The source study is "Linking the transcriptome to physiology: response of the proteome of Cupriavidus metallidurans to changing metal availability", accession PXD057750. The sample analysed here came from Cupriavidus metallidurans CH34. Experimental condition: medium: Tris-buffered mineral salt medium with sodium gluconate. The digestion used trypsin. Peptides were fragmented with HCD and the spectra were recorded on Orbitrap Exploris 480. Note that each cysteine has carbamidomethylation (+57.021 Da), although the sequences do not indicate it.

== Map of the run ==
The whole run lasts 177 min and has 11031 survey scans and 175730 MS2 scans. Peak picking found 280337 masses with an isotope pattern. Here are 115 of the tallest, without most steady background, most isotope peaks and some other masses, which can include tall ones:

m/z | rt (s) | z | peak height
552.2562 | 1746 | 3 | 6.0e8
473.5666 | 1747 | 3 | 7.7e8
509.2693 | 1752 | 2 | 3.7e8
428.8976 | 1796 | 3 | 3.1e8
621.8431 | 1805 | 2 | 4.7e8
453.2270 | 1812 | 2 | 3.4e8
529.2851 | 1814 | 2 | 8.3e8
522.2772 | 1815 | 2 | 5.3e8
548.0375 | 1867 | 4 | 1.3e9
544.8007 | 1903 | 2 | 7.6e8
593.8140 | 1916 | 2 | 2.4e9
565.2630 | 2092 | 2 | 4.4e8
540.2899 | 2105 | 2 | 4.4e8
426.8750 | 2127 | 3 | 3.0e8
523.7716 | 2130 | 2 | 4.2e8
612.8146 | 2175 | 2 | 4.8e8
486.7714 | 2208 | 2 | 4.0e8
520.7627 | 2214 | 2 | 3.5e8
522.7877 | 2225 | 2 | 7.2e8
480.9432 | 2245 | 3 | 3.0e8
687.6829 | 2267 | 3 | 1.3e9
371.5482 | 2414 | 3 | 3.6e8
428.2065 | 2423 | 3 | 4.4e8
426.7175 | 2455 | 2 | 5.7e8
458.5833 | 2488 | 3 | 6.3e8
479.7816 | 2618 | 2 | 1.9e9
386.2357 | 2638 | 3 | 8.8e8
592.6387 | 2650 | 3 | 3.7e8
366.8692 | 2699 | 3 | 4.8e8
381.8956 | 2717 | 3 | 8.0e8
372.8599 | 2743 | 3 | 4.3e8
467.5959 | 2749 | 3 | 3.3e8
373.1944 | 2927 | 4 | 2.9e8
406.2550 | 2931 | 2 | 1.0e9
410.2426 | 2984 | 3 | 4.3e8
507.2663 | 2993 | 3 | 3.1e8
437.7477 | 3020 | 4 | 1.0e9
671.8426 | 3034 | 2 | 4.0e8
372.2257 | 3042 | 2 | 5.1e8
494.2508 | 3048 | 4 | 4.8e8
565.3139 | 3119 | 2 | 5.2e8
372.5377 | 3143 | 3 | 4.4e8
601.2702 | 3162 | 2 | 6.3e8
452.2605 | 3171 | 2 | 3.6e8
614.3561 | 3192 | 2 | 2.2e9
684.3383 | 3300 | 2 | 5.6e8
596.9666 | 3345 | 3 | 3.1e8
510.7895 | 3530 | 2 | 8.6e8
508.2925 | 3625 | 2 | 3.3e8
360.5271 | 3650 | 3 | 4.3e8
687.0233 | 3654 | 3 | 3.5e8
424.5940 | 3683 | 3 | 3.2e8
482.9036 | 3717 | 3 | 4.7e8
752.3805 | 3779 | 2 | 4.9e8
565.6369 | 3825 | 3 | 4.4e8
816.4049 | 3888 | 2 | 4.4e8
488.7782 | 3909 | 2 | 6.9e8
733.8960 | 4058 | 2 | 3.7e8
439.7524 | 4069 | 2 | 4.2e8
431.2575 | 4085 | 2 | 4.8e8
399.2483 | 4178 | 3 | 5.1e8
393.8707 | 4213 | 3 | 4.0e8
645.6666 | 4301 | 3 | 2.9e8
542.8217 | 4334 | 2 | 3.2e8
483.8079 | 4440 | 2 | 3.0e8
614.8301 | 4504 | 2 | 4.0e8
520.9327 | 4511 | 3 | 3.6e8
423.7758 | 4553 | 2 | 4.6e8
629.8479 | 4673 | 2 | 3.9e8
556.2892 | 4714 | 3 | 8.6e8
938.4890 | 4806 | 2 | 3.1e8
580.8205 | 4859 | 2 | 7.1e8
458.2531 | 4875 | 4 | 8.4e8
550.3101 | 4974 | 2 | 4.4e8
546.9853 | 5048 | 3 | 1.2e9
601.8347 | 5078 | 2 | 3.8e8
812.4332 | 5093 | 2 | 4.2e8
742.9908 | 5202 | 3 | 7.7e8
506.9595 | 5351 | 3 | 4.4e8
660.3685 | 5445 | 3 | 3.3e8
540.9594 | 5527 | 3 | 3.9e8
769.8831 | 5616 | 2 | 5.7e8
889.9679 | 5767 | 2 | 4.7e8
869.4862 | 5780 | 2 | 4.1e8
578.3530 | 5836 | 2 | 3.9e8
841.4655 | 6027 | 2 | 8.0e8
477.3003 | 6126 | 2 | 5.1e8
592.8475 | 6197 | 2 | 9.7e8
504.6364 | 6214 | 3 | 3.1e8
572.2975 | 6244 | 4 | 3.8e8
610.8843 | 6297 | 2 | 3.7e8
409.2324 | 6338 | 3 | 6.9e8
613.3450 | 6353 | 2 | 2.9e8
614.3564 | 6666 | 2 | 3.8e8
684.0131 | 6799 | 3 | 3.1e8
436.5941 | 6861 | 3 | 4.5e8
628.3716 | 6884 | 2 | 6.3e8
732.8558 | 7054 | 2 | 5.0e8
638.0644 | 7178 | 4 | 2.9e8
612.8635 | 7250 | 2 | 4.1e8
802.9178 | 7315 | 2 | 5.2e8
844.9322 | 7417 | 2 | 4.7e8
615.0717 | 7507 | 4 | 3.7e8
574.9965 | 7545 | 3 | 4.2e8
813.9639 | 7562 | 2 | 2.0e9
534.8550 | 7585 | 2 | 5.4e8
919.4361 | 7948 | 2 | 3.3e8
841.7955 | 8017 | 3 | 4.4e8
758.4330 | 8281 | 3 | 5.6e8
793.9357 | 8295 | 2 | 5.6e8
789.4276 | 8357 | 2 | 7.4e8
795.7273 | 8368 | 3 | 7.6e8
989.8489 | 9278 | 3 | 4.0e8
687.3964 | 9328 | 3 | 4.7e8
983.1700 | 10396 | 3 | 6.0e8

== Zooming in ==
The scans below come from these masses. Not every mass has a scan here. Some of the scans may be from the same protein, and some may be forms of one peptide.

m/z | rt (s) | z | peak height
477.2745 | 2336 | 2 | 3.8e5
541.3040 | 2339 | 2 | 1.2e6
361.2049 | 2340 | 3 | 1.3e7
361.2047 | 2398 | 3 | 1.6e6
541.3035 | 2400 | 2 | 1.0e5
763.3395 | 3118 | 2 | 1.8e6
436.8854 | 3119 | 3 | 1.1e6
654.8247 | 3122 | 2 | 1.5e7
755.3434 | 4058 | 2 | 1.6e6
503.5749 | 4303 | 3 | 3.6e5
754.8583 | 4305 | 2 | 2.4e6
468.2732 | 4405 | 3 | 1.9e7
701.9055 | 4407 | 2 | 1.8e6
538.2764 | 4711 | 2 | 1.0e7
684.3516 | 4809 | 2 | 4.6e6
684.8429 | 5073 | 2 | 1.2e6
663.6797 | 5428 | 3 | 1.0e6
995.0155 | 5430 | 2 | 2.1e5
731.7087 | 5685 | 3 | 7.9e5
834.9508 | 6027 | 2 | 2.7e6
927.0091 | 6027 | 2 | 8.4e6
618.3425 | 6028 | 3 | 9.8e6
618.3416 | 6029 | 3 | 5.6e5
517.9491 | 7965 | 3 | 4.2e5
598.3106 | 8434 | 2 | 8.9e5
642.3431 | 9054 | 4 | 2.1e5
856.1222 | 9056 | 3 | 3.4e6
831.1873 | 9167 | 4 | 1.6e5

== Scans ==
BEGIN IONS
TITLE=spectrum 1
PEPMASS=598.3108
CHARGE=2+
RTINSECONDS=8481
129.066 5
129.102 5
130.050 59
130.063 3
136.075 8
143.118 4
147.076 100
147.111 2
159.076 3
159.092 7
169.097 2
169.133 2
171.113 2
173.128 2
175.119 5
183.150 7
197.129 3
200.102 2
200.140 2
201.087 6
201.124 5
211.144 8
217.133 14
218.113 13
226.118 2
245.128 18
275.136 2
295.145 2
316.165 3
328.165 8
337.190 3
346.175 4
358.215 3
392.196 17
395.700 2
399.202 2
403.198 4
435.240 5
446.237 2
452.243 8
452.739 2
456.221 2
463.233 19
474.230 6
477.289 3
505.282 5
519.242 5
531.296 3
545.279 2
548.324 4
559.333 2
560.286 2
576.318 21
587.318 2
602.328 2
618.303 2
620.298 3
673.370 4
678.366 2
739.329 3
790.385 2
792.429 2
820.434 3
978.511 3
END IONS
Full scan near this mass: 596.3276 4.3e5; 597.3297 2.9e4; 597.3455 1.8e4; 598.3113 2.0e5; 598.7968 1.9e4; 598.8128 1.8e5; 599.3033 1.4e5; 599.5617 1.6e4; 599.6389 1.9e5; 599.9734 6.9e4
Peak annotations: 147.076 y1 +Q, 218.113 y2 +A, 275.136 y3 +G, 620.298 y6 +PFT, 211.144 b2 +IP, 358.215 b3 +F, 505.282 b4 +F, 576.318 b5 +A, 673.370 b6 +P, 820.434 b7 +F, 978.511 b9 +TG, 129.066 y1-H2O, 130.050 y1-NH3, 200.102 y2-H2O, 201.087 y2-NH3, 183.150 a2, 477.289 a4, 548.324 a5, 159.076 internal-TG, 169.097 internal-AP, 217.133 internal-PF-CO, 245.128 internal-PF, 295.145 internal-FF, 316.165 internal-FAP, 328.165 internal-PFT-H2O, 346.175 internal-PFT, 392.196 internal-PFF, 403.198 internal-PFTG, 463.233 internal-PFFA, 560.286 internal-PFFAP
Proposed peptide: IPFFAPFTGAQ
Assignment confidence: 0.99
Source protein: ABC-type branched-chain amino acid transport system, periplasmic component (Rmet_3153, Q1LIK1)

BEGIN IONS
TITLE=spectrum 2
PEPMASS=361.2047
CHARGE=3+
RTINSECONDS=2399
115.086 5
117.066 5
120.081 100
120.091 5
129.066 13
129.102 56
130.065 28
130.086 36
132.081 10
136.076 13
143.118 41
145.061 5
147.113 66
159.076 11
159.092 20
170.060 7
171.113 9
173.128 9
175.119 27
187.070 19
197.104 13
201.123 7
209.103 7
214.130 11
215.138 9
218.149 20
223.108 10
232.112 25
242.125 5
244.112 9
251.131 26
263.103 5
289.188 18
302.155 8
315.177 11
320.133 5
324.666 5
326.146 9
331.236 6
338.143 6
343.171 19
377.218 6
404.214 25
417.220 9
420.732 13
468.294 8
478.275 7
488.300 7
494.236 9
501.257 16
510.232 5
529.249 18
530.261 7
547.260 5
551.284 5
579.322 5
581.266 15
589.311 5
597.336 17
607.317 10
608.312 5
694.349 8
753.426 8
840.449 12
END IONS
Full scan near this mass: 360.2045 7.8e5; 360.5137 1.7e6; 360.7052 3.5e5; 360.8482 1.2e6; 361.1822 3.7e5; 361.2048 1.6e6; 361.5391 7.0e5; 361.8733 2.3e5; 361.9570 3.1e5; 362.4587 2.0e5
Peak annotations: 147.113 y1 +K, 331.236 y3 +AI, 468.294 y4 +H, 597.336 y5 +E, 753.426 y7 +GV, 377.218 y7^2, 840.449 y8 +S, 420.732 y8^2, 129.066 b2 +AG, 129.102 y1-H2O, 130.086 y1-NH3, 579.322 y5-H2O, 320.133 internal-EHA-H2O, 338.143 internal-EHA
Proposed peptide: AGLSGVEHAIK
Assignment confidence: 0.99
Source protein: ABC-type branched-chain amino acid transport system, periplasmic component (Rmet_3153, Q1LIK1)

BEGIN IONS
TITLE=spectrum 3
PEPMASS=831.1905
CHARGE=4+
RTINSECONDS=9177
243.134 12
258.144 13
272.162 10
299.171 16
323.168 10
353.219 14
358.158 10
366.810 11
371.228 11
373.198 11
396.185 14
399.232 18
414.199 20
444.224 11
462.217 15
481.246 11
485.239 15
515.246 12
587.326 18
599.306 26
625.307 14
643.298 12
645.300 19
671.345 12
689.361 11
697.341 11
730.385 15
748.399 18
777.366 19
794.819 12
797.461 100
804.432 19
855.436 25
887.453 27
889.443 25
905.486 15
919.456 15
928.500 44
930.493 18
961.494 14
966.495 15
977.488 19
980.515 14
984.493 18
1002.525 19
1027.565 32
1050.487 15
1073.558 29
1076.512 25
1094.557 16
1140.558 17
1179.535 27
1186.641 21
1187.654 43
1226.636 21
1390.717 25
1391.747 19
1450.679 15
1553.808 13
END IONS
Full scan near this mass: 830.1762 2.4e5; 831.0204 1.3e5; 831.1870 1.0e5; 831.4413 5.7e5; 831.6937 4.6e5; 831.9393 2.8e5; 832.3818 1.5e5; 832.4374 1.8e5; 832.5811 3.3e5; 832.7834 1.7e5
Peak annotations: 587.326 y5, 797.461 y7 +PL, 399.232 y7^2, 928.500 y8 +M, 1027.565 y9 +V, 966.495 y18^2, 1002.525 b8, 1073.558 b9 +A, 1186.641 b10 +L, 1390.717 b12 +FG, 1553.808 b13 +Y, 855.436 b15^2 +VG, 258.144 internal-VGT, 299.171 internal-QAV, 414.199 internal-PTSQ
Proposed peptide: LIEEDRVFALFGYVGTPTSQAVMPLVNQAR
Assignment confidence: 0.90
Source protein: ABC-type branched-chain amino acid transport system, periplasmic component (Rmet_3153, Q1LIK1)

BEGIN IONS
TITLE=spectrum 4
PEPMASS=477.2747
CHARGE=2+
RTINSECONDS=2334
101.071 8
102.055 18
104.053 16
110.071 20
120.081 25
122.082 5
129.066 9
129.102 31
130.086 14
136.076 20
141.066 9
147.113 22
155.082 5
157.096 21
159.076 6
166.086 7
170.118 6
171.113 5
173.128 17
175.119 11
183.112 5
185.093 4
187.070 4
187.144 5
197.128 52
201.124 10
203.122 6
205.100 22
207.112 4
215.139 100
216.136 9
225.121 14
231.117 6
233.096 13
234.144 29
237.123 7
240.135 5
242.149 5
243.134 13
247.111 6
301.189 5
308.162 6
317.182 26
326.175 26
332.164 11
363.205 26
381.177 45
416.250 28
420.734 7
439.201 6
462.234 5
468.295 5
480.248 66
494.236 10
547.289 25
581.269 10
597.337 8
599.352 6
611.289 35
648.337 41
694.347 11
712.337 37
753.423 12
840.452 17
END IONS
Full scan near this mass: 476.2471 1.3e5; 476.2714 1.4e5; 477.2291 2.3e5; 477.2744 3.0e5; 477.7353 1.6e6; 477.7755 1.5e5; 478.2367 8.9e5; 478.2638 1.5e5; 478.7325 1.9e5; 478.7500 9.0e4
Against scan 2, this peptide measures about 128.06 Da lighter. Shared peaks include scan 2's y1, y4, y5, y7, y8 and y8^2.
Peak annotations: 147.113 y1 +K, 468.295 y4 +HAI, 597.337 y5 +E, 753.423 y7 +GV, 840.452 y8 +S, 420.734 y8^2, 201.124 b2 +LS, 694.347 b7, 129.102 y1-H2O, 130.086 y1-NH3, 183.112 b2-H2O, 240.135 b3-H2O, 173.128 a2, 102.055 imm E, 110.071 imm H
Proposed peptide: LSGVEHAIK
Assignment confidence: 0.90
Source protein: ABC-type branched-chain amino acid transport system, periplasmic component (Rmet_3153, Q1LIK1)

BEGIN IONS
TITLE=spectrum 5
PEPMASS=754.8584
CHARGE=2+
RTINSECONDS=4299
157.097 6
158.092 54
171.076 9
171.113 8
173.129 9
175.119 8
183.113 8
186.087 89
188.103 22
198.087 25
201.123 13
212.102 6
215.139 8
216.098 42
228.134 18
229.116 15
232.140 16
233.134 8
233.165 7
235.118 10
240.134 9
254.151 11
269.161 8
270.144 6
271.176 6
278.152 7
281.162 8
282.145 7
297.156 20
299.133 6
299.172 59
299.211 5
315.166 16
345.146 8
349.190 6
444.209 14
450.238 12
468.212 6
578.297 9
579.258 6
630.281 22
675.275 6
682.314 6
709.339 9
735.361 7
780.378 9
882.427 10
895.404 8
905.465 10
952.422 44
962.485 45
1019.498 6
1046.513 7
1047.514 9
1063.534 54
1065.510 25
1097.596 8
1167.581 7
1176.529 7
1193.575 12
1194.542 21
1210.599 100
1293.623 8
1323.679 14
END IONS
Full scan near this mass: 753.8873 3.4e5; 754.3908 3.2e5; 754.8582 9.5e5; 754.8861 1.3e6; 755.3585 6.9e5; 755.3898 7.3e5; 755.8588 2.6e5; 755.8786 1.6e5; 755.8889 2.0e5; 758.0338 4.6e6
Peak annotations: 278.152 y2 +MK, 349.190 y3 +A, 450.238 y4 +T, 578.297 y5 +Q, 709.339 y6 +M, 780.378 y7 +A, 895.404 y8 +D, 952.422 y9 +G, 1065.510 y10 +I, 1194.542 y11 +E, 1293.623 y12 +V, 216.098 b2 +NT, 315.166 b3 +V, 444.209 b4 +E, 1176.529 y11-H2O, 198.087 b2-H2O, 297.156 b3-H2O, 188.103 a2
Proposed peptide: NTVEIGDAMQTAMK
Assignment confidence: 0.99
Source protein: ABC-type branched-chain amino acid transport system, periplasmic component (Rmet_3153, Q1LIK1)

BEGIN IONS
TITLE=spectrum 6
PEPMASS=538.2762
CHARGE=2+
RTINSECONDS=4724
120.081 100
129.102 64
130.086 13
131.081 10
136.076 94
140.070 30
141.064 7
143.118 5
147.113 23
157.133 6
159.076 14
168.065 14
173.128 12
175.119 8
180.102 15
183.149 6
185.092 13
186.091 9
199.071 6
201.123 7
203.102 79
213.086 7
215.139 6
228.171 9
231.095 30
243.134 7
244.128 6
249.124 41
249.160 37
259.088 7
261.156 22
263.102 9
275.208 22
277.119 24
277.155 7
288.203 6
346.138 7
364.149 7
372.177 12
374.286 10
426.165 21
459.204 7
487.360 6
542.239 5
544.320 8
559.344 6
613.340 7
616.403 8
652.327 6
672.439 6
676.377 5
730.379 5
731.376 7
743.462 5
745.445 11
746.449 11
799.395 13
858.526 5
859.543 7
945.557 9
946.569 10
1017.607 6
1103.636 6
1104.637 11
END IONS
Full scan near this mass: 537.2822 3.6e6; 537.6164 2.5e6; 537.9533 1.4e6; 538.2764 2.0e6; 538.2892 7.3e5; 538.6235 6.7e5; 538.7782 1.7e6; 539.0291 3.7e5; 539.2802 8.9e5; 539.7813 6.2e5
Peak annotations: 147.113 y1 +K, 261.156 y2 +N, 652.327 y5 +DYI, 799.395 y6 +F, 277.155 b2 +LY, 129.102 y1-H2O, 130.086 y1-NH3, 244.128 y2-NH3, 249.160 a2, 426.165 internal-YFD, 120.081 imm F, 136.076 imm Y
Proposed peptide: LYFDYINK
Assignment confidence: 0.65
Source protein: ABC-type branched-chain amino acid transport system, periplasmic component (Rmet_3153, Q1LIK1), if the peptide is right

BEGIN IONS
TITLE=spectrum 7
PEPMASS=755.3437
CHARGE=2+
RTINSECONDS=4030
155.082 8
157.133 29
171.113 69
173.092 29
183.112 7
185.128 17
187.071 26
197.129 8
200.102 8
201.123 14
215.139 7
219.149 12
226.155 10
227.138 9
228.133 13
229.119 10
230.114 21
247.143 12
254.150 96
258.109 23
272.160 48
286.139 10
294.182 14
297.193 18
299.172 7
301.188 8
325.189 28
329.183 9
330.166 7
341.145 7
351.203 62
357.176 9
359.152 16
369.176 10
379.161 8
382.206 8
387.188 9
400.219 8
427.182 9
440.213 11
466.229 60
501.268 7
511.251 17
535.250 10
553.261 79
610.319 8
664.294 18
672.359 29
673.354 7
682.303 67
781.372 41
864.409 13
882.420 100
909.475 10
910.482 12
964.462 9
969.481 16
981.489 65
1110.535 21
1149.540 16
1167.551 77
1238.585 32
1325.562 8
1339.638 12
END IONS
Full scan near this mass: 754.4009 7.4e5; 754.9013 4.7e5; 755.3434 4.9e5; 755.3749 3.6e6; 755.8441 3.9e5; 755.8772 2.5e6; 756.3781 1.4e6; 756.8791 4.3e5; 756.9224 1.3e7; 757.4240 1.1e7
Peak annotations: 672.359 y6, 964.462 y8 +YE, 1325.562 y11 +DDM, 185.128 b2 +AL, 157.133 a2, 272.160 a3
Proposed peptide: ALDDMYEPEEAVK
Assignment confidence: 0.90
Source protein: ABC-type branched-chain amino acid transport system, periplasmic component (Rmet_3153, Q1LIK1)

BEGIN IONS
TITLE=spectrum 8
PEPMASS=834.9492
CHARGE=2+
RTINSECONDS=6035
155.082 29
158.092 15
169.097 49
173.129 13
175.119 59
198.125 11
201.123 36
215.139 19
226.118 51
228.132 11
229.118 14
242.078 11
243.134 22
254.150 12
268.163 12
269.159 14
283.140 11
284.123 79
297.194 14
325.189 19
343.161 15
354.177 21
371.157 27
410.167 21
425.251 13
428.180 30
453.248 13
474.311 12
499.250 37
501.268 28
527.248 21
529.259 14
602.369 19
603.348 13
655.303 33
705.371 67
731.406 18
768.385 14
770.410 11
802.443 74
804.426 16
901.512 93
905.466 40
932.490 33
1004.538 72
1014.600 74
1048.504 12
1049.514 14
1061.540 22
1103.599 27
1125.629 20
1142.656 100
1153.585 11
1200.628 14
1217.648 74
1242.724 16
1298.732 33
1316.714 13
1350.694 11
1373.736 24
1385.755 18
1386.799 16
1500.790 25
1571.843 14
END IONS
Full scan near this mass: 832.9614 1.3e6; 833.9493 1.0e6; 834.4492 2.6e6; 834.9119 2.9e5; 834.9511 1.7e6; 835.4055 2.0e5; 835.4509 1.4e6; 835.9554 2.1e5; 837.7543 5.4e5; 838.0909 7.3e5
Peak annotations: 175.119 y1 +R, 474.311 y4 +SVI, 603.348 y5 +E, 731.406 y6 +Q, 802.443 y7 +A, 901.512 y8 +V, 1014.600 y9 +L, 1142.656 y10 +Q, 1298.732 y12 +GV, 1500.790 y14 +DS, 1571.843 y15 +A, 169.097 b2 +PA, 284.123 b3 +D, 371.157 b4 +S, 428.180 b5 +G, 527.248 b6 +V, 655.303 b7 +Q, 768.385 b8 +L, 158.092 y1-NH3, 1125.629 y10-NH3, 410.167 b5-H2O, 1049.514 b11-NH3, 343.161 a4, 499.250 a6
Proposed peptide: PADSGVQLVAQESVIR
Assignment confidence: 0.99
Source protein: ABC-type branched-chain amino acid transport system, periplasmic component (Rmet_3153, Q1LIK1)

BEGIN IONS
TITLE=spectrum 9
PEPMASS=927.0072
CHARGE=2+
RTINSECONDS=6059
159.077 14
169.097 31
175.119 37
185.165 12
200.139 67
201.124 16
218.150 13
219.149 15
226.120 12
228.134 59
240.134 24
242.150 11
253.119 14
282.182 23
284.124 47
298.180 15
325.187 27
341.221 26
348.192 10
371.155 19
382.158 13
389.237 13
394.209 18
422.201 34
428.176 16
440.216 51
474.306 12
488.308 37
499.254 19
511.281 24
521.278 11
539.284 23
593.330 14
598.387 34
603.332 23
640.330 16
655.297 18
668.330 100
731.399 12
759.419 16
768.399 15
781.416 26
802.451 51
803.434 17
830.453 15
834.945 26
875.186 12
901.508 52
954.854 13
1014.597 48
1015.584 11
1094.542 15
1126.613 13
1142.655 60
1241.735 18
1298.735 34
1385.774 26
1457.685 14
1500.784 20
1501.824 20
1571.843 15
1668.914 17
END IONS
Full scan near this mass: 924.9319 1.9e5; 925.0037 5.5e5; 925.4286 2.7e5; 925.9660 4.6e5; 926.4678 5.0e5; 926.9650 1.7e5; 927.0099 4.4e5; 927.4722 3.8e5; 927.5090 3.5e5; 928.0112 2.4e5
Against scan 8, this peptide measures about 184.12 Da heavier. Shared peaks include that scan's y6, y7, y8, y9, y10, y12, y14 and y15.
Peak annotations: 175.119 y1 +R, 474.306 y4 +SVI, 731.399 y6 +QE, 802.451 y7 +A, 901.508 y8 +V, 1014.597 y9 +L, 1142.655 y10 +Q, 1241.735 y11 +V, 1298.735 y12 +G, 1385.774 y13 +S, 1500.784 y14 +D, 1571.843 y15 +A, 1668.914 y16 +P, 834.945 y16^2, 282.182 b3 +ALP, 284.124 internal-PAD, 341.221 internal-VQL, 371.155 internal-PADS, 428.176 internal-PADSG
Proposed peptide: ALPADSGVQLVAQESVIR
Assignment confidence: 0.99
Source protein: ABC-type branched-chain amino acid transport system, periplasmic component (Rmet_3153, Q1LIK1)

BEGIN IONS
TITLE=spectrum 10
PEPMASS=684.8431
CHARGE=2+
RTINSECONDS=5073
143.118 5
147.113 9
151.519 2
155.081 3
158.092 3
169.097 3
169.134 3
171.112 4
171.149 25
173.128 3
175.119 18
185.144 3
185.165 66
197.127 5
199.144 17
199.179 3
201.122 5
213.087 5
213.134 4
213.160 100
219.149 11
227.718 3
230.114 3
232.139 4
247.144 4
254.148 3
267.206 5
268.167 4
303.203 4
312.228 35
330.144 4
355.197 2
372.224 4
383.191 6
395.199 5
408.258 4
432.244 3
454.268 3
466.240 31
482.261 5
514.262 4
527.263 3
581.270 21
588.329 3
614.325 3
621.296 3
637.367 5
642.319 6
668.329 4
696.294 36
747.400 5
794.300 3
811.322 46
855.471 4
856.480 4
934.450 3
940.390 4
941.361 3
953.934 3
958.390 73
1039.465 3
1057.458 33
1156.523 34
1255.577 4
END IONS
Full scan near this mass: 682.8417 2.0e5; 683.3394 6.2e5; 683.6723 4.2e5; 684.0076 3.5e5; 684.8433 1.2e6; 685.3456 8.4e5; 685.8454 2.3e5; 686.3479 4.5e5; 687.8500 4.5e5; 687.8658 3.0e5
Peak annotations: 175.119 y1 +R, 232.139 y2 +G, 395.199 y3 +Y, 466.240 y4 +A, 581.270 y5 +D, 696.294 y6 +D, 811.322 y7 +N[+0.9840], 958.390 y8 +F, 1057.458 y9 +V, 1156.523 y10 +V, 213.160 b2 +IV, 312.228 b3 +V, 158.092 y1-NH3, 794.300 y7-NH3, 941.361 y8-NH3, 185.165 a2, 171.149 internal-VV-CO, 199.144 internal-VV, 219.149 internal-VF-CO, 247.144 internal-VF
Proposed peptide: IVVVFN[+0.9840]DDAYGR
Assignment confidence: 0.99
Source protein: ABC-type branched-chain amino acid transport system, periplasmic component (Rmet_3153, Q1LIK1)

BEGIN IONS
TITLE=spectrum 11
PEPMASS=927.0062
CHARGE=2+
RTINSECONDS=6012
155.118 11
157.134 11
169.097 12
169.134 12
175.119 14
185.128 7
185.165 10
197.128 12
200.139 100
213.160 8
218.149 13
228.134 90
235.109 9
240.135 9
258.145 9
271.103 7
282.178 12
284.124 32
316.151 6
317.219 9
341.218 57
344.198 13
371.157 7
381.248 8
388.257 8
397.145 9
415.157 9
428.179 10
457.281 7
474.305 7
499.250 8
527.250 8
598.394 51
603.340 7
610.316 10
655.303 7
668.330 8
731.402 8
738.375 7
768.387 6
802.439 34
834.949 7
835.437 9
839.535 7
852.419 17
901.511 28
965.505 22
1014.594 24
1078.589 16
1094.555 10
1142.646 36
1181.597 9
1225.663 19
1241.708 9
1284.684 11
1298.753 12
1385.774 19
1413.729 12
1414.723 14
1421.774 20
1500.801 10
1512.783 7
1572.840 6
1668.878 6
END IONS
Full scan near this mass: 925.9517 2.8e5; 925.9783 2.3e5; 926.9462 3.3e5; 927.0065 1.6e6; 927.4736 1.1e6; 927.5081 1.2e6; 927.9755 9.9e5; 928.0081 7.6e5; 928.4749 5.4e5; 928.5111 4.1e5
Same precursor as scan 9. Recurring here: scan 9's y9, y10, y11, y12, y13, y14, y16 and y16^2.
Peak annotations: 175.119 y1 +R, 474.305 y4 +SVI, 603.340 y5 +E, 731.402 y6 +Q, 802.439 y7 +A, 901.511 y8 +V, 1014.594 y9 +L, 1142.646 y10 +Q, 1241.708 y11 +V, 1298.753 y12 +G, 1385.774 y13 +S, 1500.801 y14 +D, 1668.878 y16 +PA, 834.949 y16^2, 185.128 b2 +AL, 282.178 b3 +P, 457.281 y4-NH3, 157.134 a2, 284.124 internal-PAD, 316.151 internal-ESV, 341.218 internal-VQL, 371.157 internal-PADS, 428.179 internal-PADSG
Proposed peptide: ALPADSGVQLVAQESVIR
Assignment confidence: 0.99
Source protein: ABC-type branched-chain amino acid transport system, periplasmic component (Rmet_3153, Q1LIK1)

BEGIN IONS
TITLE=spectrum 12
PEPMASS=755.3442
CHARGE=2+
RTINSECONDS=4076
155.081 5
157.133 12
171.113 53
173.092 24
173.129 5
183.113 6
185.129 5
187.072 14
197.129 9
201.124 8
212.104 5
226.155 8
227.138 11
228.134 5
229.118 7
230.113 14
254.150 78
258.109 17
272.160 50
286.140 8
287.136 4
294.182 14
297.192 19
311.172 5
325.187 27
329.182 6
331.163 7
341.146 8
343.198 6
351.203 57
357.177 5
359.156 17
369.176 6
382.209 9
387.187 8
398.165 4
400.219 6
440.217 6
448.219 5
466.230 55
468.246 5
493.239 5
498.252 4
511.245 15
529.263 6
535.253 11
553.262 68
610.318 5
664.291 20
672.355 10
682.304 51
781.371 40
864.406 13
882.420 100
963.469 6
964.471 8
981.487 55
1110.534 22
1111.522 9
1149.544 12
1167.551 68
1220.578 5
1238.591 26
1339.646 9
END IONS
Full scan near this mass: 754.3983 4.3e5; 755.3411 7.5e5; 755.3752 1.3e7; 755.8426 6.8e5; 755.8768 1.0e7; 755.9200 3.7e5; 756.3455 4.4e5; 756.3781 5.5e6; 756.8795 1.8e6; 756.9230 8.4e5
Same precursor as scan 7. Recurring here: that scan's b2, y6 and y8.
Peak annotations: 672.355 y6, 964.471 y8 +YE, 185.129 b2 +AL, 157.133 a2, 272.160 a3
Proposed peptide: ALDDMYEPEEAVK
Assignment confidence: 0.90
Source protein: ABC-type branched-chain amino acid transport system, periplasmic component (Rmet_3153, Q1LIK1)

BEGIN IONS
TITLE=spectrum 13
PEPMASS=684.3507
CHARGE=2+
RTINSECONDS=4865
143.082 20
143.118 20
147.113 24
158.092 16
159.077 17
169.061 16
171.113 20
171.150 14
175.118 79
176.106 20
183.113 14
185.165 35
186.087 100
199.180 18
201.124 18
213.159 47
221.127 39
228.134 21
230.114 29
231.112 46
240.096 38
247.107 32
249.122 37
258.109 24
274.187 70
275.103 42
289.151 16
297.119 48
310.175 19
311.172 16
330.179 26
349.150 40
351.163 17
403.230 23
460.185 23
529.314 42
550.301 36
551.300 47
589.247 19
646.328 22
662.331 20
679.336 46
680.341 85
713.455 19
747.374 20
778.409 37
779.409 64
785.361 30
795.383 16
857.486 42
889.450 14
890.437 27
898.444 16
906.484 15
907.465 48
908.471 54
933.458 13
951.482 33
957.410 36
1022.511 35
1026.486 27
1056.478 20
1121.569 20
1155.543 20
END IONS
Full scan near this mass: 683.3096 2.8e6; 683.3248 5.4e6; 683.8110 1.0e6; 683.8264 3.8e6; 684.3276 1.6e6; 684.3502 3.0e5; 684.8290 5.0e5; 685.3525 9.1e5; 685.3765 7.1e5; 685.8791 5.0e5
Compared with scan 10, this peptide measures about 0.98 Da lighter. The peaks in common include that scan's b2 and y1. Shifted by that mass: that scan's y8 to 957.410, y9 to 1056.478, y10 to 1155.543.
Peak annotations: 175.118 y1 +R, 957.410 y8, 1056.478 y9 +V, 1155.543 y10 +V, 213.159 b2 +IV, 158.092 y1-NH3, 185.165 a2
Proposed peptide: IVVVFNDDAYGR
Assignment confidence: 0.90
Source protein: ABC-type branched-chain amino acid transport system, periplasmic component (Rmet_3153, Q1LIK1)

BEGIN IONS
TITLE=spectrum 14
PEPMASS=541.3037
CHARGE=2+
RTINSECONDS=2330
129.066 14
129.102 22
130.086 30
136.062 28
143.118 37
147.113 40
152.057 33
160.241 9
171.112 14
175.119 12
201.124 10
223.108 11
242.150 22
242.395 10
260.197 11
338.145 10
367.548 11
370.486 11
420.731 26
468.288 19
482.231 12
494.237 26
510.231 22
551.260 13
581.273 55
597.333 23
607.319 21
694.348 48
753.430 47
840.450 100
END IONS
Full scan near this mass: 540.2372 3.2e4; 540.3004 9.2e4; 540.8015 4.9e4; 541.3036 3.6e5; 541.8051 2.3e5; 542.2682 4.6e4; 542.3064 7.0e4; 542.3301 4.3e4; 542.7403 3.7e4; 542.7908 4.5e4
The same neutral mass as scan 2, in a different charge state. The peaks in common include scan 2's b2, y1, y4, y5, y7, y8 and y8^2.
Peak annotations: 147.113 y1 +K, 260.197 y2 +I, 468.288 y4 +HA, 597.333 y5 +E, 753.430 y7 +GV, 840.450 y8 +S, 420.731 y8^2, 129.066 b2 +AG, 242.150 b3 +L, 129.102 y1-H2O, 130.086 y1-NH3, 143.118 internal-GL-CO, 171.112 internal-GL, 201.124 internal-LS, 338.145 internal-EHA
Proposed peptide: AGLSGVEHAIK
Assignment confidence: 0.99
Source protein: ABC-type branched-chain amino acid transport system, periplasmic component (Rmet_3153, Q1LIK1)

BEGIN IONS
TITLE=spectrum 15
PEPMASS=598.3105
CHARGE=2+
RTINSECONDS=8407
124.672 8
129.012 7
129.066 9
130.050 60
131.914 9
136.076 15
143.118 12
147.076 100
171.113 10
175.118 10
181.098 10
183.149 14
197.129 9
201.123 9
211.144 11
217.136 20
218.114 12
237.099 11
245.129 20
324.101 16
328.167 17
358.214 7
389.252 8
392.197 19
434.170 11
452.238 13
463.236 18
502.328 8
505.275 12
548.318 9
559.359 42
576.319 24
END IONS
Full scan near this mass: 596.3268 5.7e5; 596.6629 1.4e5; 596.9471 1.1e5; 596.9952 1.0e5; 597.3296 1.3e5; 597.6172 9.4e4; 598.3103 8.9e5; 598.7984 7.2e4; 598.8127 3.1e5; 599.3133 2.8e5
The same precursor as scan 1. Shared peaks include scan 1's b2, b3, b4, b5, y1 and y2.
Peak annotations: 147.076 y1 +Q, 218.114 y2 +A, 211.144 b2 +IP, 358.214 b3 +F, 505.275 b4 +F, 576.319 b5 +A, 129.066 y1-H2O, 130.050 y1-NH3, 183.149 a2, 245.129 internal-PF, 392.197 internal-PFF, 463.236 internal-PFFA
Proposed peptide: IPFFAPFTGAQ
Assignment confidence: 0.99
Source protein: ABC-type branched-chain amino acid transport system, periplasmic component (Rmet_3153, Q1LIK1)

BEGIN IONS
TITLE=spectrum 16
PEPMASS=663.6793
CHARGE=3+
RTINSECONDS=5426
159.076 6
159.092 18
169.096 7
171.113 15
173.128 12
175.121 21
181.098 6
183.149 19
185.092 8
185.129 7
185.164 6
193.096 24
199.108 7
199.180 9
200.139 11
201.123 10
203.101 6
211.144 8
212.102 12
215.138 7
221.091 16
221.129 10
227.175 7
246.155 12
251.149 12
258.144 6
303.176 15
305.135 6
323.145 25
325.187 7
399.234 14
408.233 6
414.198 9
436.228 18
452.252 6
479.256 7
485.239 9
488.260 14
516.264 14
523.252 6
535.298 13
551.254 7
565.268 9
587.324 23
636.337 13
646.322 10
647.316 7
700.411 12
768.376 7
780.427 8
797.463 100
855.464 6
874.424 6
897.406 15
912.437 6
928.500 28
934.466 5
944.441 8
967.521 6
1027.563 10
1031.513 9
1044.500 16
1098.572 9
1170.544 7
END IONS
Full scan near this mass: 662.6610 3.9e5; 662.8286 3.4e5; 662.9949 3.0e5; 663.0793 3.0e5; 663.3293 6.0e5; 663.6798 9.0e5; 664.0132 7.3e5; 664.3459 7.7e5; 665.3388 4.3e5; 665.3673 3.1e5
Against scan 3, the neutral mass is about 1332.72 Da lighter. The peaks in common include scan 3's y5, y7, y7^2, y8 and y9. Shifted by that mass: scan 3's b13 to 221.091 (b2 here).
Peak annotations: 175.121 y1 +R, 246.155 y2 +A, 488.260 y4 +NQ, 587.324 y5 +V, 700.411 y6 +L, 797.463 y7 +P, 399.234 y7^2, 928.500 y8 +M, 1027.563 y9 +V, 221.091 b2 +GY, 780.427 y7-NH3, 944.441 b10-H2O, 1044.500 b11-NH3, 193.096 a2, 258.144 internal-VGT, 414.198 internal-PTSQ
Proposed peptide: GYVGTPTSQAVMPLVNQAR
Assignment confidence: 0.99
Source protein: ABC-type branched-chain amino acid transport system, periplasmic component (Rmet_3153, Q1LIK1)

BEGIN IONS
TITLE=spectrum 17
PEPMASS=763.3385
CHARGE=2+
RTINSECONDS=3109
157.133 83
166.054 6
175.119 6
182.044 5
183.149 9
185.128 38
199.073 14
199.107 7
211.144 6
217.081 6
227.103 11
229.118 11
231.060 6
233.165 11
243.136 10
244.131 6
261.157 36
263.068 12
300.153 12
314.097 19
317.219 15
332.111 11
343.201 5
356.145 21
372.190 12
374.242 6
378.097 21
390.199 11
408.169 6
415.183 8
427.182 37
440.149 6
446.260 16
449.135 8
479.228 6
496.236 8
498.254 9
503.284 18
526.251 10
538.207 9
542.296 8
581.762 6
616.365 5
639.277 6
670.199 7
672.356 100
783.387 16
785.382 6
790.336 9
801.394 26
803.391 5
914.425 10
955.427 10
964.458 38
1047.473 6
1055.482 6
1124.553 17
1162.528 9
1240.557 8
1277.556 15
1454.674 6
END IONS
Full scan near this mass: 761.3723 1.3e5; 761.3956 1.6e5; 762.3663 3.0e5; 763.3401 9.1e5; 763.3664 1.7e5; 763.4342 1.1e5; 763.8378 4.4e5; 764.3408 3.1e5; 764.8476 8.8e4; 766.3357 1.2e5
Compared with scan 12, this peptide measures about 15.99 Da heavier. Recurring here: scan 12's b2, y6 and y8.
Peak annotations: 317.219 y3 +AVK, 446.260 y4 +E, 672.356 y6 +PE, 801.394 y7 +E, 964.458 y8 +Y, 185.128 b2 +AL, 300.153 b3 +D, 415.183 b4 +D, 783.387 y7-H2O, 1162.528 y10-CH4SO, 1277.556 y11-CH4SO, 157.133 a2, 199.107 internal-EP-CO, 227.103 internal-EP, 229.118 internal-LD, 231.060 internal-DD, 263.068 internal-DM[+15.9949], 356.145 internal-EPE, 378.097 internal-DDM[+15.9949], 427.182 internal-PEEA, 440.149 internal-M[+15.9949]YE, 526.251 internal-PEEAV
Proposed peptide: ALDDM[+15.9949]YEPEEAVK
Assignment confidence: 0.99
Source protein: ABC-type branched-chain amino acid transport system, periplasmic component (Rmet_3153, Q1LIK1)

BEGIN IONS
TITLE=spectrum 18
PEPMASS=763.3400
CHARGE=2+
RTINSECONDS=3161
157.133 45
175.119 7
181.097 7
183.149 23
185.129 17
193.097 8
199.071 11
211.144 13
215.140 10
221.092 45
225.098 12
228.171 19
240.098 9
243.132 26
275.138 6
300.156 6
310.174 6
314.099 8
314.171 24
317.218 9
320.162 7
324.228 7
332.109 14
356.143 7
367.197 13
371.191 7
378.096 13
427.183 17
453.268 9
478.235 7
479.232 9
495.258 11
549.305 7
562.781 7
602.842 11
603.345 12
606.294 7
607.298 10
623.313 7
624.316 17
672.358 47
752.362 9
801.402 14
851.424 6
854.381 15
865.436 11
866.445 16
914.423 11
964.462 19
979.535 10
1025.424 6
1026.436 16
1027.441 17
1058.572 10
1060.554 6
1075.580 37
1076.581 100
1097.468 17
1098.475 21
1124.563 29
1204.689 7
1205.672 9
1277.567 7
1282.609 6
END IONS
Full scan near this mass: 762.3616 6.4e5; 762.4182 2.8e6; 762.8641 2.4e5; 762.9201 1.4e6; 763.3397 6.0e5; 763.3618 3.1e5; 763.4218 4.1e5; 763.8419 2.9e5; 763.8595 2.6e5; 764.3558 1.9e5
The same precursor as scan 17. Shared peaks include scan 17's b2, b3, y3, y6, y7 and y8.
Peak annotations: 317.218 y3 +AVK, 672.358 y6 +PEE, 801.402 y7 +E, 964.462 y8 +Y, 185.129 b2 +AL, 300.156 b3 +D, 228.171 y2-H2O, 157.133 a2
Proposed peptide: ALDDM[+15.9949]YEPEEAVK
Assignment confidence: 0.99
Source protein: ABC-type branched-chain amino acid transport system, periplasmic component (Rmet_3153, Q1LIK1)
Looks chimeric with: YGVKPILEQQGYK, charge 2, m/z 761.92; its peaks: 221.092 b2, 320.162 b3, 367.197 y3, 495.258 y4, 623.313 y5, 752.362 y6, 1075.580 y9

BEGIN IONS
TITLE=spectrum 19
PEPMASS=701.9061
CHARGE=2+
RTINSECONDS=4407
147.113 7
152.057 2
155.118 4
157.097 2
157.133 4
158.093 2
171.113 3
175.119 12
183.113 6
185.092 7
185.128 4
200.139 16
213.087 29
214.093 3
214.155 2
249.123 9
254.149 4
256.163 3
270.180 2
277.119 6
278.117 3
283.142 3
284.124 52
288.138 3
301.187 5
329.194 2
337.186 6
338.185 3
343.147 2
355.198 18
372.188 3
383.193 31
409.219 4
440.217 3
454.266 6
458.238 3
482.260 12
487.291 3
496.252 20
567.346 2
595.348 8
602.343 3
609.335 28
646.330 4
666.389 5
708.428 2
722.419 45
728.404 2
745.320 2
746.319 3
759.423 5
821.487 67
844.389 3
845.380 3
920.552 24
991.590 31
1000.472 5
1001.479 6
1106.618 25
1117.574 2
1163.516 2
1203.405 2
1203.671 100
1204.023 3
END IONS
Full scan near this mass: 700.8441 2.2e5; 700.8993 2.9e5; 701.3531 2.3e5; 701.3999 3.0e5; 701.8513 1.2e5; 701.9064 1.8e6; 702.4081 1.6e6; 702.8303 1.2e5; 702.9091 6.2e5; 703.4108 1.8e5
Peak annotations: 175.119 y1 +R, 338.185 y2 +Y, 409.219 y3 +A, 496.252 y4 +S, 609.335 y5 +I, 722.419 y6 +L, 821.487 y7 +V, 920.552 y8 +V, 991.590 y9 +A, 1106.618 y10 +D, 1203.671 y11 +P, 602.343 y11^2, 666.389 y12^2 +K, 200.139 b2 +AK, 158.093 y1-NH3, 487.291 y9-H2O^2, 183.113 b2-NH3, 171.113 internal-AV, 185.092 internal-PD-CO, 213.087 internal-PD, 270.180 internal-AVV, 284.124 internal-PDA, 383.193 internal-PDAV, 482.260 internal-PDAVV, 595.348 internal-PDAVVL
Proposed peptide: AKPDAVVLISAYR
Assignment confidence: 0.99
Source protein: ABC-type branched-chain amino acid transport system, periplasmic component (Rmet_3153, Q1LIK1)
Looks chimeric with: VGMLGVVGDDEPGR, charge 2, m/z 700.84; its peaks: 157.097 b2, 288.138 b3, 329.194 y3, 458.238 y4, 1000.472 y10

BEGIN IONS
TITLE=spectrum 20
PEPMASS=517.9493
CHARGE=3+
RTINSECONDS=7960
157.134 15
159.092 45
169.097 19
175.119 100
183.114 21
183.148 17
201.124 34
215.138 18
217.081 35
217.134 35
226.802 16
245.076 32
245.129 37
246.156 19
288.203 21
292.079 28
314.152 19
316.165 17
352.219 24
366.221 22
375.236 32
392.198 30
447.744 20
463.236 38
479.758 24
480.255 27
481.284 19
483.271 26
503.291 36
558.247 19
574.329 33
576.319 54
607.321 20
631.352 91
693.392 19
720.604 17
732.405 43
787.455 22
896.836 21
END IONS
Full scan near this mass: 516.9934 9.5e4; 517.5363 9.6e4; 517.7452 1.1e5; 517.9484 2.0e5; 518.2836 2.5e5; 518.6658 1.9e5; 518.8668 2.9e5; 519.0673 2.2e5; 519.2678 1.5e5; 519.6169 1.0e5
Against scan 1, this peptide measures about 356.22 Da heavier. The peaks in common include scan 1's b5. Moved by the same mass: scan 1's y1 to 503.291 (y4 here), y2 to 574.329 (y5 here), y3 to 631.352 (y6 here).
Peak annotations: 175.119 y1 +R, 288.203 y2 +L, 375.236 y3 +S, 503.291 y4 +Q, 574.329 y5 +A, 631.352 y6 +G, 732.405 y7 +T, 576.319 b5, 479.758 y9-H2O^2, 480.255 y9-NH3^2, 183.148 a2, 169.097 internal-AP, 183.114 internal-SL-H2O, 201.124 internal-SL, 217.134 internal-PF-CO, 245.129 internal-PF, 316.165 internal-FAP, 392.198 internal-PFF, 463.236 internal-PFFA
Proposed peptide: IPFFAPFTGAQSLR
Assignment confidence: 0.99
Source protein: ABC-type branched-chain amino acid transport system, periplasmic component (Rmet_3153, Q1LIK1)

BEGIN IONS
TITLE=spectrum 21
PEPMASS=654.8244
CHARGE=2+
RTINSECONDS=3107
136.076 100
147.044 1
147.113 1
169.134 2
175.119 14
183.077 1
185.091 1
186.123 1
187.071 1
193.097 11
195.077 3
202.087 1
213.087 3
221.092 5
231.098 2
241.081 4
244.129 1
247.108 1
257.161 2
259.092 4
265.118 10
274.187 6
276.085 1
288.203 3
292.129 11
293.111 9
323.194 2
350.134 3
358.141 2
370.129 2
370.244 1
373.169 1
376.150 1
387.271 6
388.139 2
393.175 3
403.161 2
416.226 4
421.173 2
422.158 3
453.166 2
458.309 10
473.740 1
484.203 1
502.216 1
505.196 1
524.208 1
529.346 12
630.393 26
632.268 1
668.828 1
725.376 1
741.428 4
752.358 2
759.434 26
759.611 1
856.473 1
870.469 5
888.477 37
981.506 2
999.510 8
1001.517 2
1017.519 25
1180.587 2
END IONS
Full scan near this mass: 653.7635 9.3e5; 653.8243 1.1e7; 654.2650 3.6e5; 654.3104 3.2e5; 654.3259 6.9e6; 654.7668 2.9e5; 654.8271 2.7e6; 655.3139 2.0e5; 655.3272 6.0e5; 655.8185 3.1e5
Peak annotations: 175.119 y1 +R, 274.187 y2 +V, 387.271 y3 +I, 458.309 y4 +A, 529.346 y5 +A, 630.393 y6 +T, 759.434 y7 +E, 888.477 y8 +E, 1017.519 y9 +E, 1180.587 y10 +Y, 292.129 b3 +AGY, 421.173 b4 +E, 257.161 y2-NH3, 370.244 y3-NH3, 741.428 y7-H2O, 870.469 y8-H2O, 999.510 y9-H2O, 403.161 b4-H2O, 393.175 a4, 193.097 internal-GY-CO, 213.087 internal-ET-H2O, 221.092 internal-GY, 231.098 internal-ET, 241.081 internal-EE-H2O, 244.129 internal-TAA, 259.092 internal-EE, 265.118 internal-YE-CO, 293.111 internal-YE, 350.134 internal-GYE, 373.169 internal-ETAA, 422.158 internal-YEE, 136.076 imm Y
Proposed peptide: AGYEEETAAIVR
Assignment confidence: 0.99
Source protein: ABC-type branched-chain amino acid transport system, periplasmic component (Rmet_3153, Q1LIK1)

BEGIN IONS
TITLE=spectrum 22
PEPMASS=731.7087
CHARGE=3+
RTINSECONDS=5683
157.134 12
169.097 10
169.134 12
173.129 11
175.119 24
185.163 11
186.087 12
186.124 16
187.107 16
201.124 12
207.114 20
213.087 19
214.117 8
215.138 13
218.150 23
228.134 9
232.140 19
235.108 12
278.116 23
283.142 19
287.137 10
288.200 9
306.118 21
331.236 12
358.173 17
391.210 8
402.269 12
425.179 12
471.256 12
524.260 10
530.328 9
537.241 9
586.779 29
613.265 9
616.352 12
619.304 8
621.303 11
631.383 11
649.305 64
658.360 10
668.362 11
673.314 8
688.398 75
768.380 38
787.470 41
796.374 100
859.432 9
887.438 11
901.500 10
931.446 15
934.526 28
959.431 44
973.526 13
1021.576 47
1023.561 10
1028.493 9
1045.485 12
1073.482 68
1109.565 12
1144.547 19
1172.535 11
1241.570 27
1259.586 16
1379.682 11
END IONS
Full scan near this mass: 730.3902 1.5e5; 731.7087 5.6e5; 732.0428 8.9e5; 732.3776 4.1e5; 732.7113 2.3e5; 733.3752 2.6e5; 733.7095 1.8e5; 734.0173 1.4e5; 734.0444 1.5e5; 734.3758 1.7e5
Peak annotations: 218.150 y2 +AK, 331.236 y3 +L, 402.269 y4 +A, 530.328 y5 +Q, 631.383 y6 +T, 688.398 y7 +G, 787.470 y8 +V, 934.526 y9 +F, 1021.576 y10 +S, 649.305 b6, 796.374 b7 +F, 959.431 b8 +Y, 1073.482 b9 +N, 537.241 b9^2, 1172.535 b10 +V, 586.779 b10^2, 1259.586 b11 +S, 201.124 y2-NH3, 1241.570 b11-H2O, 887.438 b16-H2O^2, 768.380 a7, 931.446 a8, 1045.485 a9, 1144.547 a10, 169.097 internal-VS-H2O, 186.087 internal-GQ, 186.124 internal-NV-CO, 187.107 internal-VS, 207.114 internal-SF-CO, 214.117 internal-NV, 235.108 internal-SF, 278.116 internal-YN, 287.137 internal-GTQ, 358.173 internal-GTQA, 425.179 internal-FYN
Proposed peptide: RGYSGQFYNVSFVGTQALAK
Assignment confidence: 0.99
Source protein: ABC-type branched-chain amino acid transport system, periplasmic component (Rmet_3153, Q1LIK1)

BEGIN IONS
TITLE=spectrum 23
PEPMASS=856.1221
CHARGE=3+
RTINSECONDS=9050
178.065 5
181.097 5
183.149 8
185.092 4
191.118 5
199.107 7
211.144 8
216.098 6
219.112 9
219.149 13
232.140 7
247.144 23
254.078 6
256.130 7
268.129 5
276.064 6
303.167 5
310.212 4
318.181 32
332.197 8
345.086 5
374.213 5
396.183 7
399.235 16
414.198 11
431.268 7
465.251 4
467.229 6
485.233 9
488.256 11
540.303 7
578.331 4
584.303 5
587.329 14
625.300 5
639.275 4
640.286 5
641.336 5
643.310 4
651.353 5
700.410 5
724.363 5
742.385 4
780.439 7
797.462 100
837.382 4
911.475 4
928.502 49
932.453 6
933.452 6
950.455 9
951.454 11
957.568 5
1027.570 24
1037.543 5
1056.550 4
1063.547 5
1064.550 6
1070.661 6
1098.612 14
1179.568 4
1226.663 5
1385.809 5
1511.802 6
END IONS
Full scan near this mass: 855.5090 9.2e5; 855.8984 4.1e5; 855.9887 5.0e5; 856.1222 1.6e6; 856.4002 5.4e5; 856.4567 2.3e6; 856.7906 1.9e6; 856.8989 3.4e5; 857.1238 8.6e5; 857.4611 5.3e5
Compared with scan 16, this peptide measures about 577.33 Da heavier. Recurring here: that scan's y4, y5, y6, y7, y7^2, y8 and y9.
Peak annotations: 374.213 y3 +QAR, 488.256 y4 +N, 587.329 y5 +V, 700.410 y6 +L, 797.462 y7 +P, 399.235 y7^2, 928.502 y8 +M, 1027.570 y9 +V, 1098.612 y10 +A, 1226.663 y11 +Q, 1511.802 y14 +PTS, 247.144 b2 +VF, 318.181 b3 +A, 431.268 b4 +L, 578.331 b5 +F, 780.439 y7-NH3, 911.475 y8-NH3, 1037.543 b10-H2O, 219.149 a2, 181.097 internal-TP-H2O, 183.149 internal-PL-CO, 191.118 internal-FA-CO, 199.107 internal-TP, 211.144 internal-PL, 216.098 internal-SQ, 219.112 internal-FA, 256.130 internal-GTP, 310.212 internal-PLV, 332.197 internal-FAL, 414.198 internal-PTSQ, 467.229 internal-FGYV, 485.233 internal-PTSQA, 584.303 internal-PTSQAV
Proposed peptide: VFALFGYVGTPTSQAVMPLVNQAR
Assignment confidence: 0.99
Source protein: ABC-type branched-chain amino acid transport system, periplasmic component (Rmet_3153, Q1LIK1)

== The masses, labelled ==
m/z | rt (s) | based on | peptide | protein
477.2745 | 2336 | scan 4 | LSGVEHAIK | ABC-type branched-chain amino acid transport system, periplasmic component (Q1LIK1)
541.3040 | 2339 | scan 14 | AGLSGVEHAIK | ABC-type branched-chain amino acid transport system, periplasmic component (Q1LIK1)
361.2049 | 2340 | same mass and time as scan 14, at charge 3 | AGLSGVEHAIK | ABC-type branched-chain amino acid transport system, periplasmic component (Q1LIK1)
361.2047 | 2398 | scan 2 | AGLSGVEHAIK | ABC-type branched-chain amino acid transport system, periplasmic component (Q1LIK1)
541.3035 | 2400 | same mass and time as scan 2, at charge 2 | AGLSGVEHAIK | ABC-type branched-chain amino acid transport system, periplasmic component (Q1LIK1)
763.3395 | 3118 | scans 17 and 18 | ALDDM[+15.9949]YEPEEAVK | ABC-type branched-chain amino acid transport system, periplasmic component (Q1LIK1)
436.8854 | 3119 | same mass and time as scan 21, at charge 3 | AGYEEETAAIVR | ABC-type branched-chain amino acid transport system, periplasmic component (Q1LIK1)
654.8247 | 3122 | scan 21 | AGYEEETAAIVR | ABC-type branched-chain amino acid transport system, periplasmic component (Q1LIK1)
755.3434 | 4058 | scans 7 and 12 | ALDDMYEPEEAVK | ABC-type branched-chain amino acid transport system, periplasmic component (Q1LIK1)
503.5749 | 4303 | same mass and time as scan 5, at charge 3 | NTVEIGDAMQTAMK | ABC-type branched-chain amino acid transport system, periplasmic component (Q1LIK1)
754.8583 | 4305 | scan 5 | NTVEIGDAMQTAMK | ABC-type branched-chain amino acid transport system, periplasmic component (Q1LIK1)
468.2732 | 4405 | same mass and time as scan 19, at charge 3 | AKPDAVVLISAYR | ABC-type branched-chain amino acid transport system, periplasmic component (Q1LIK1)
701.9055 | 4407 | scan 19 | AKPDAVVLISAYR | ABC-type branched-chain amino acid transport system, periplasmic component (Q1LIK1)
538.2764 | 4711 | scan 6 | LYFDYINK (uncertain) | ABC-type branched-chain amino acid transport system, periplasmic component (Q1LIK1), if the peptide is right
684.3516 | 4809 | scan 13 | IVVVFNDDAYGR | ABC-type branched-chain amino acid transport system, periplasmic component (Q1LIK1)
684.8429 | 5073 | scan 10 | IVVVFN[+0.9840]DDAYGR | ABC-type branched-chain amino acid transport system, periplasmic component (Q1LIK1)
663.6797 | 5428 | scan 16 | GYVGTPTSQAVMPLVNQAR | ABC-type branched-chain amino acid transport system, periplasmic component (Q1LIK1)
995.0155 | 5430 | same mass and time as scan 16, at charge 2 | GYVGTPTSQAVMPLVNQAR | ABC-type branched-chain amino acid transport system, periplasmic component (Q1LIK1)
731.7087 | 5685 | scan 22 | RGYSGQFYNVSFVGTQALAK | ABC-type branched-chain amino acid transport system, periplasmic component (Q1LIK1)
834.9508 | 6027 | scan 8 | PADSGVQLVAQESVIR | ABC-type branched-chain amino acid transport system, periplasmic component (Q1LIK1)
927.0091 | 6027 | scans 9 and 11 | ALPADSGVQLVAQESVIR | ABC-type branched-chain amino acid transport system, periplasmic component (Q1LIK1)
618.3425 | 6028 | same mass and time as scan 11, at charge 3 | ALPADSGVQLVAQESVIR | ABC-type branched-chain amino acid transport system, periplasmic component (Q1LIK1)
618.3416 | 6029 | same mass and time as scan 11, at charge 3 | ALPADSGVQLVAQESVIR | ABC-type branched-chain amino acid transport system, periplasmic component (Q1LIK1)
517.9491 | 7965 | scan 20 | IPFFAPFTGAQSLR | ABC-type branched-chain amino acid transport system, periplasmic component (Q1LIK1)
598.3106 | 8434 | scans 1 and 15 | IPFFAPFTGAQ | ABC-type branched-chain amino acid transport system, periplasmic component (Q1LIK1)
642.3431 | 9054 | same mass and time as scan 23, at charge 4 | VFALFGYVGTPTSQAVMPLVNQAR | ABC-type branched-chain amino acid transport system, periplasmic component (Q1LIK1)
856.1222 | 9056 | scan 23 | VFALFGYVGTPTSQAVMPLVNQAR | ABC-type branched-chain amino acid transport system, periplasmic component (Q1LIK1)
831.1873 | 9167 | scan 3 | LIEEDRVFALFGYVGTPTSQAVMPLVNQAR | ABC-type branched-chain amino acid transport system, periplasmic component (Q1LIK1)

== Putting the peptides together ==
- Scans 1, 2, 3, 4, 5, 7, 8, 9, 10, 11, 12, 13, 14, 15, 16, 17, 18, 19, 20, 21, 22 and 23: 15 peptides of ABC-type branched-chain amino acid transport system, periplasmic component (Rmet_3153, Q1LIK1). These scans cover residues 92-104, 109-152, 164-175, 185-252 and 264-283 of its 398 residues. Scan 6 may belong here too.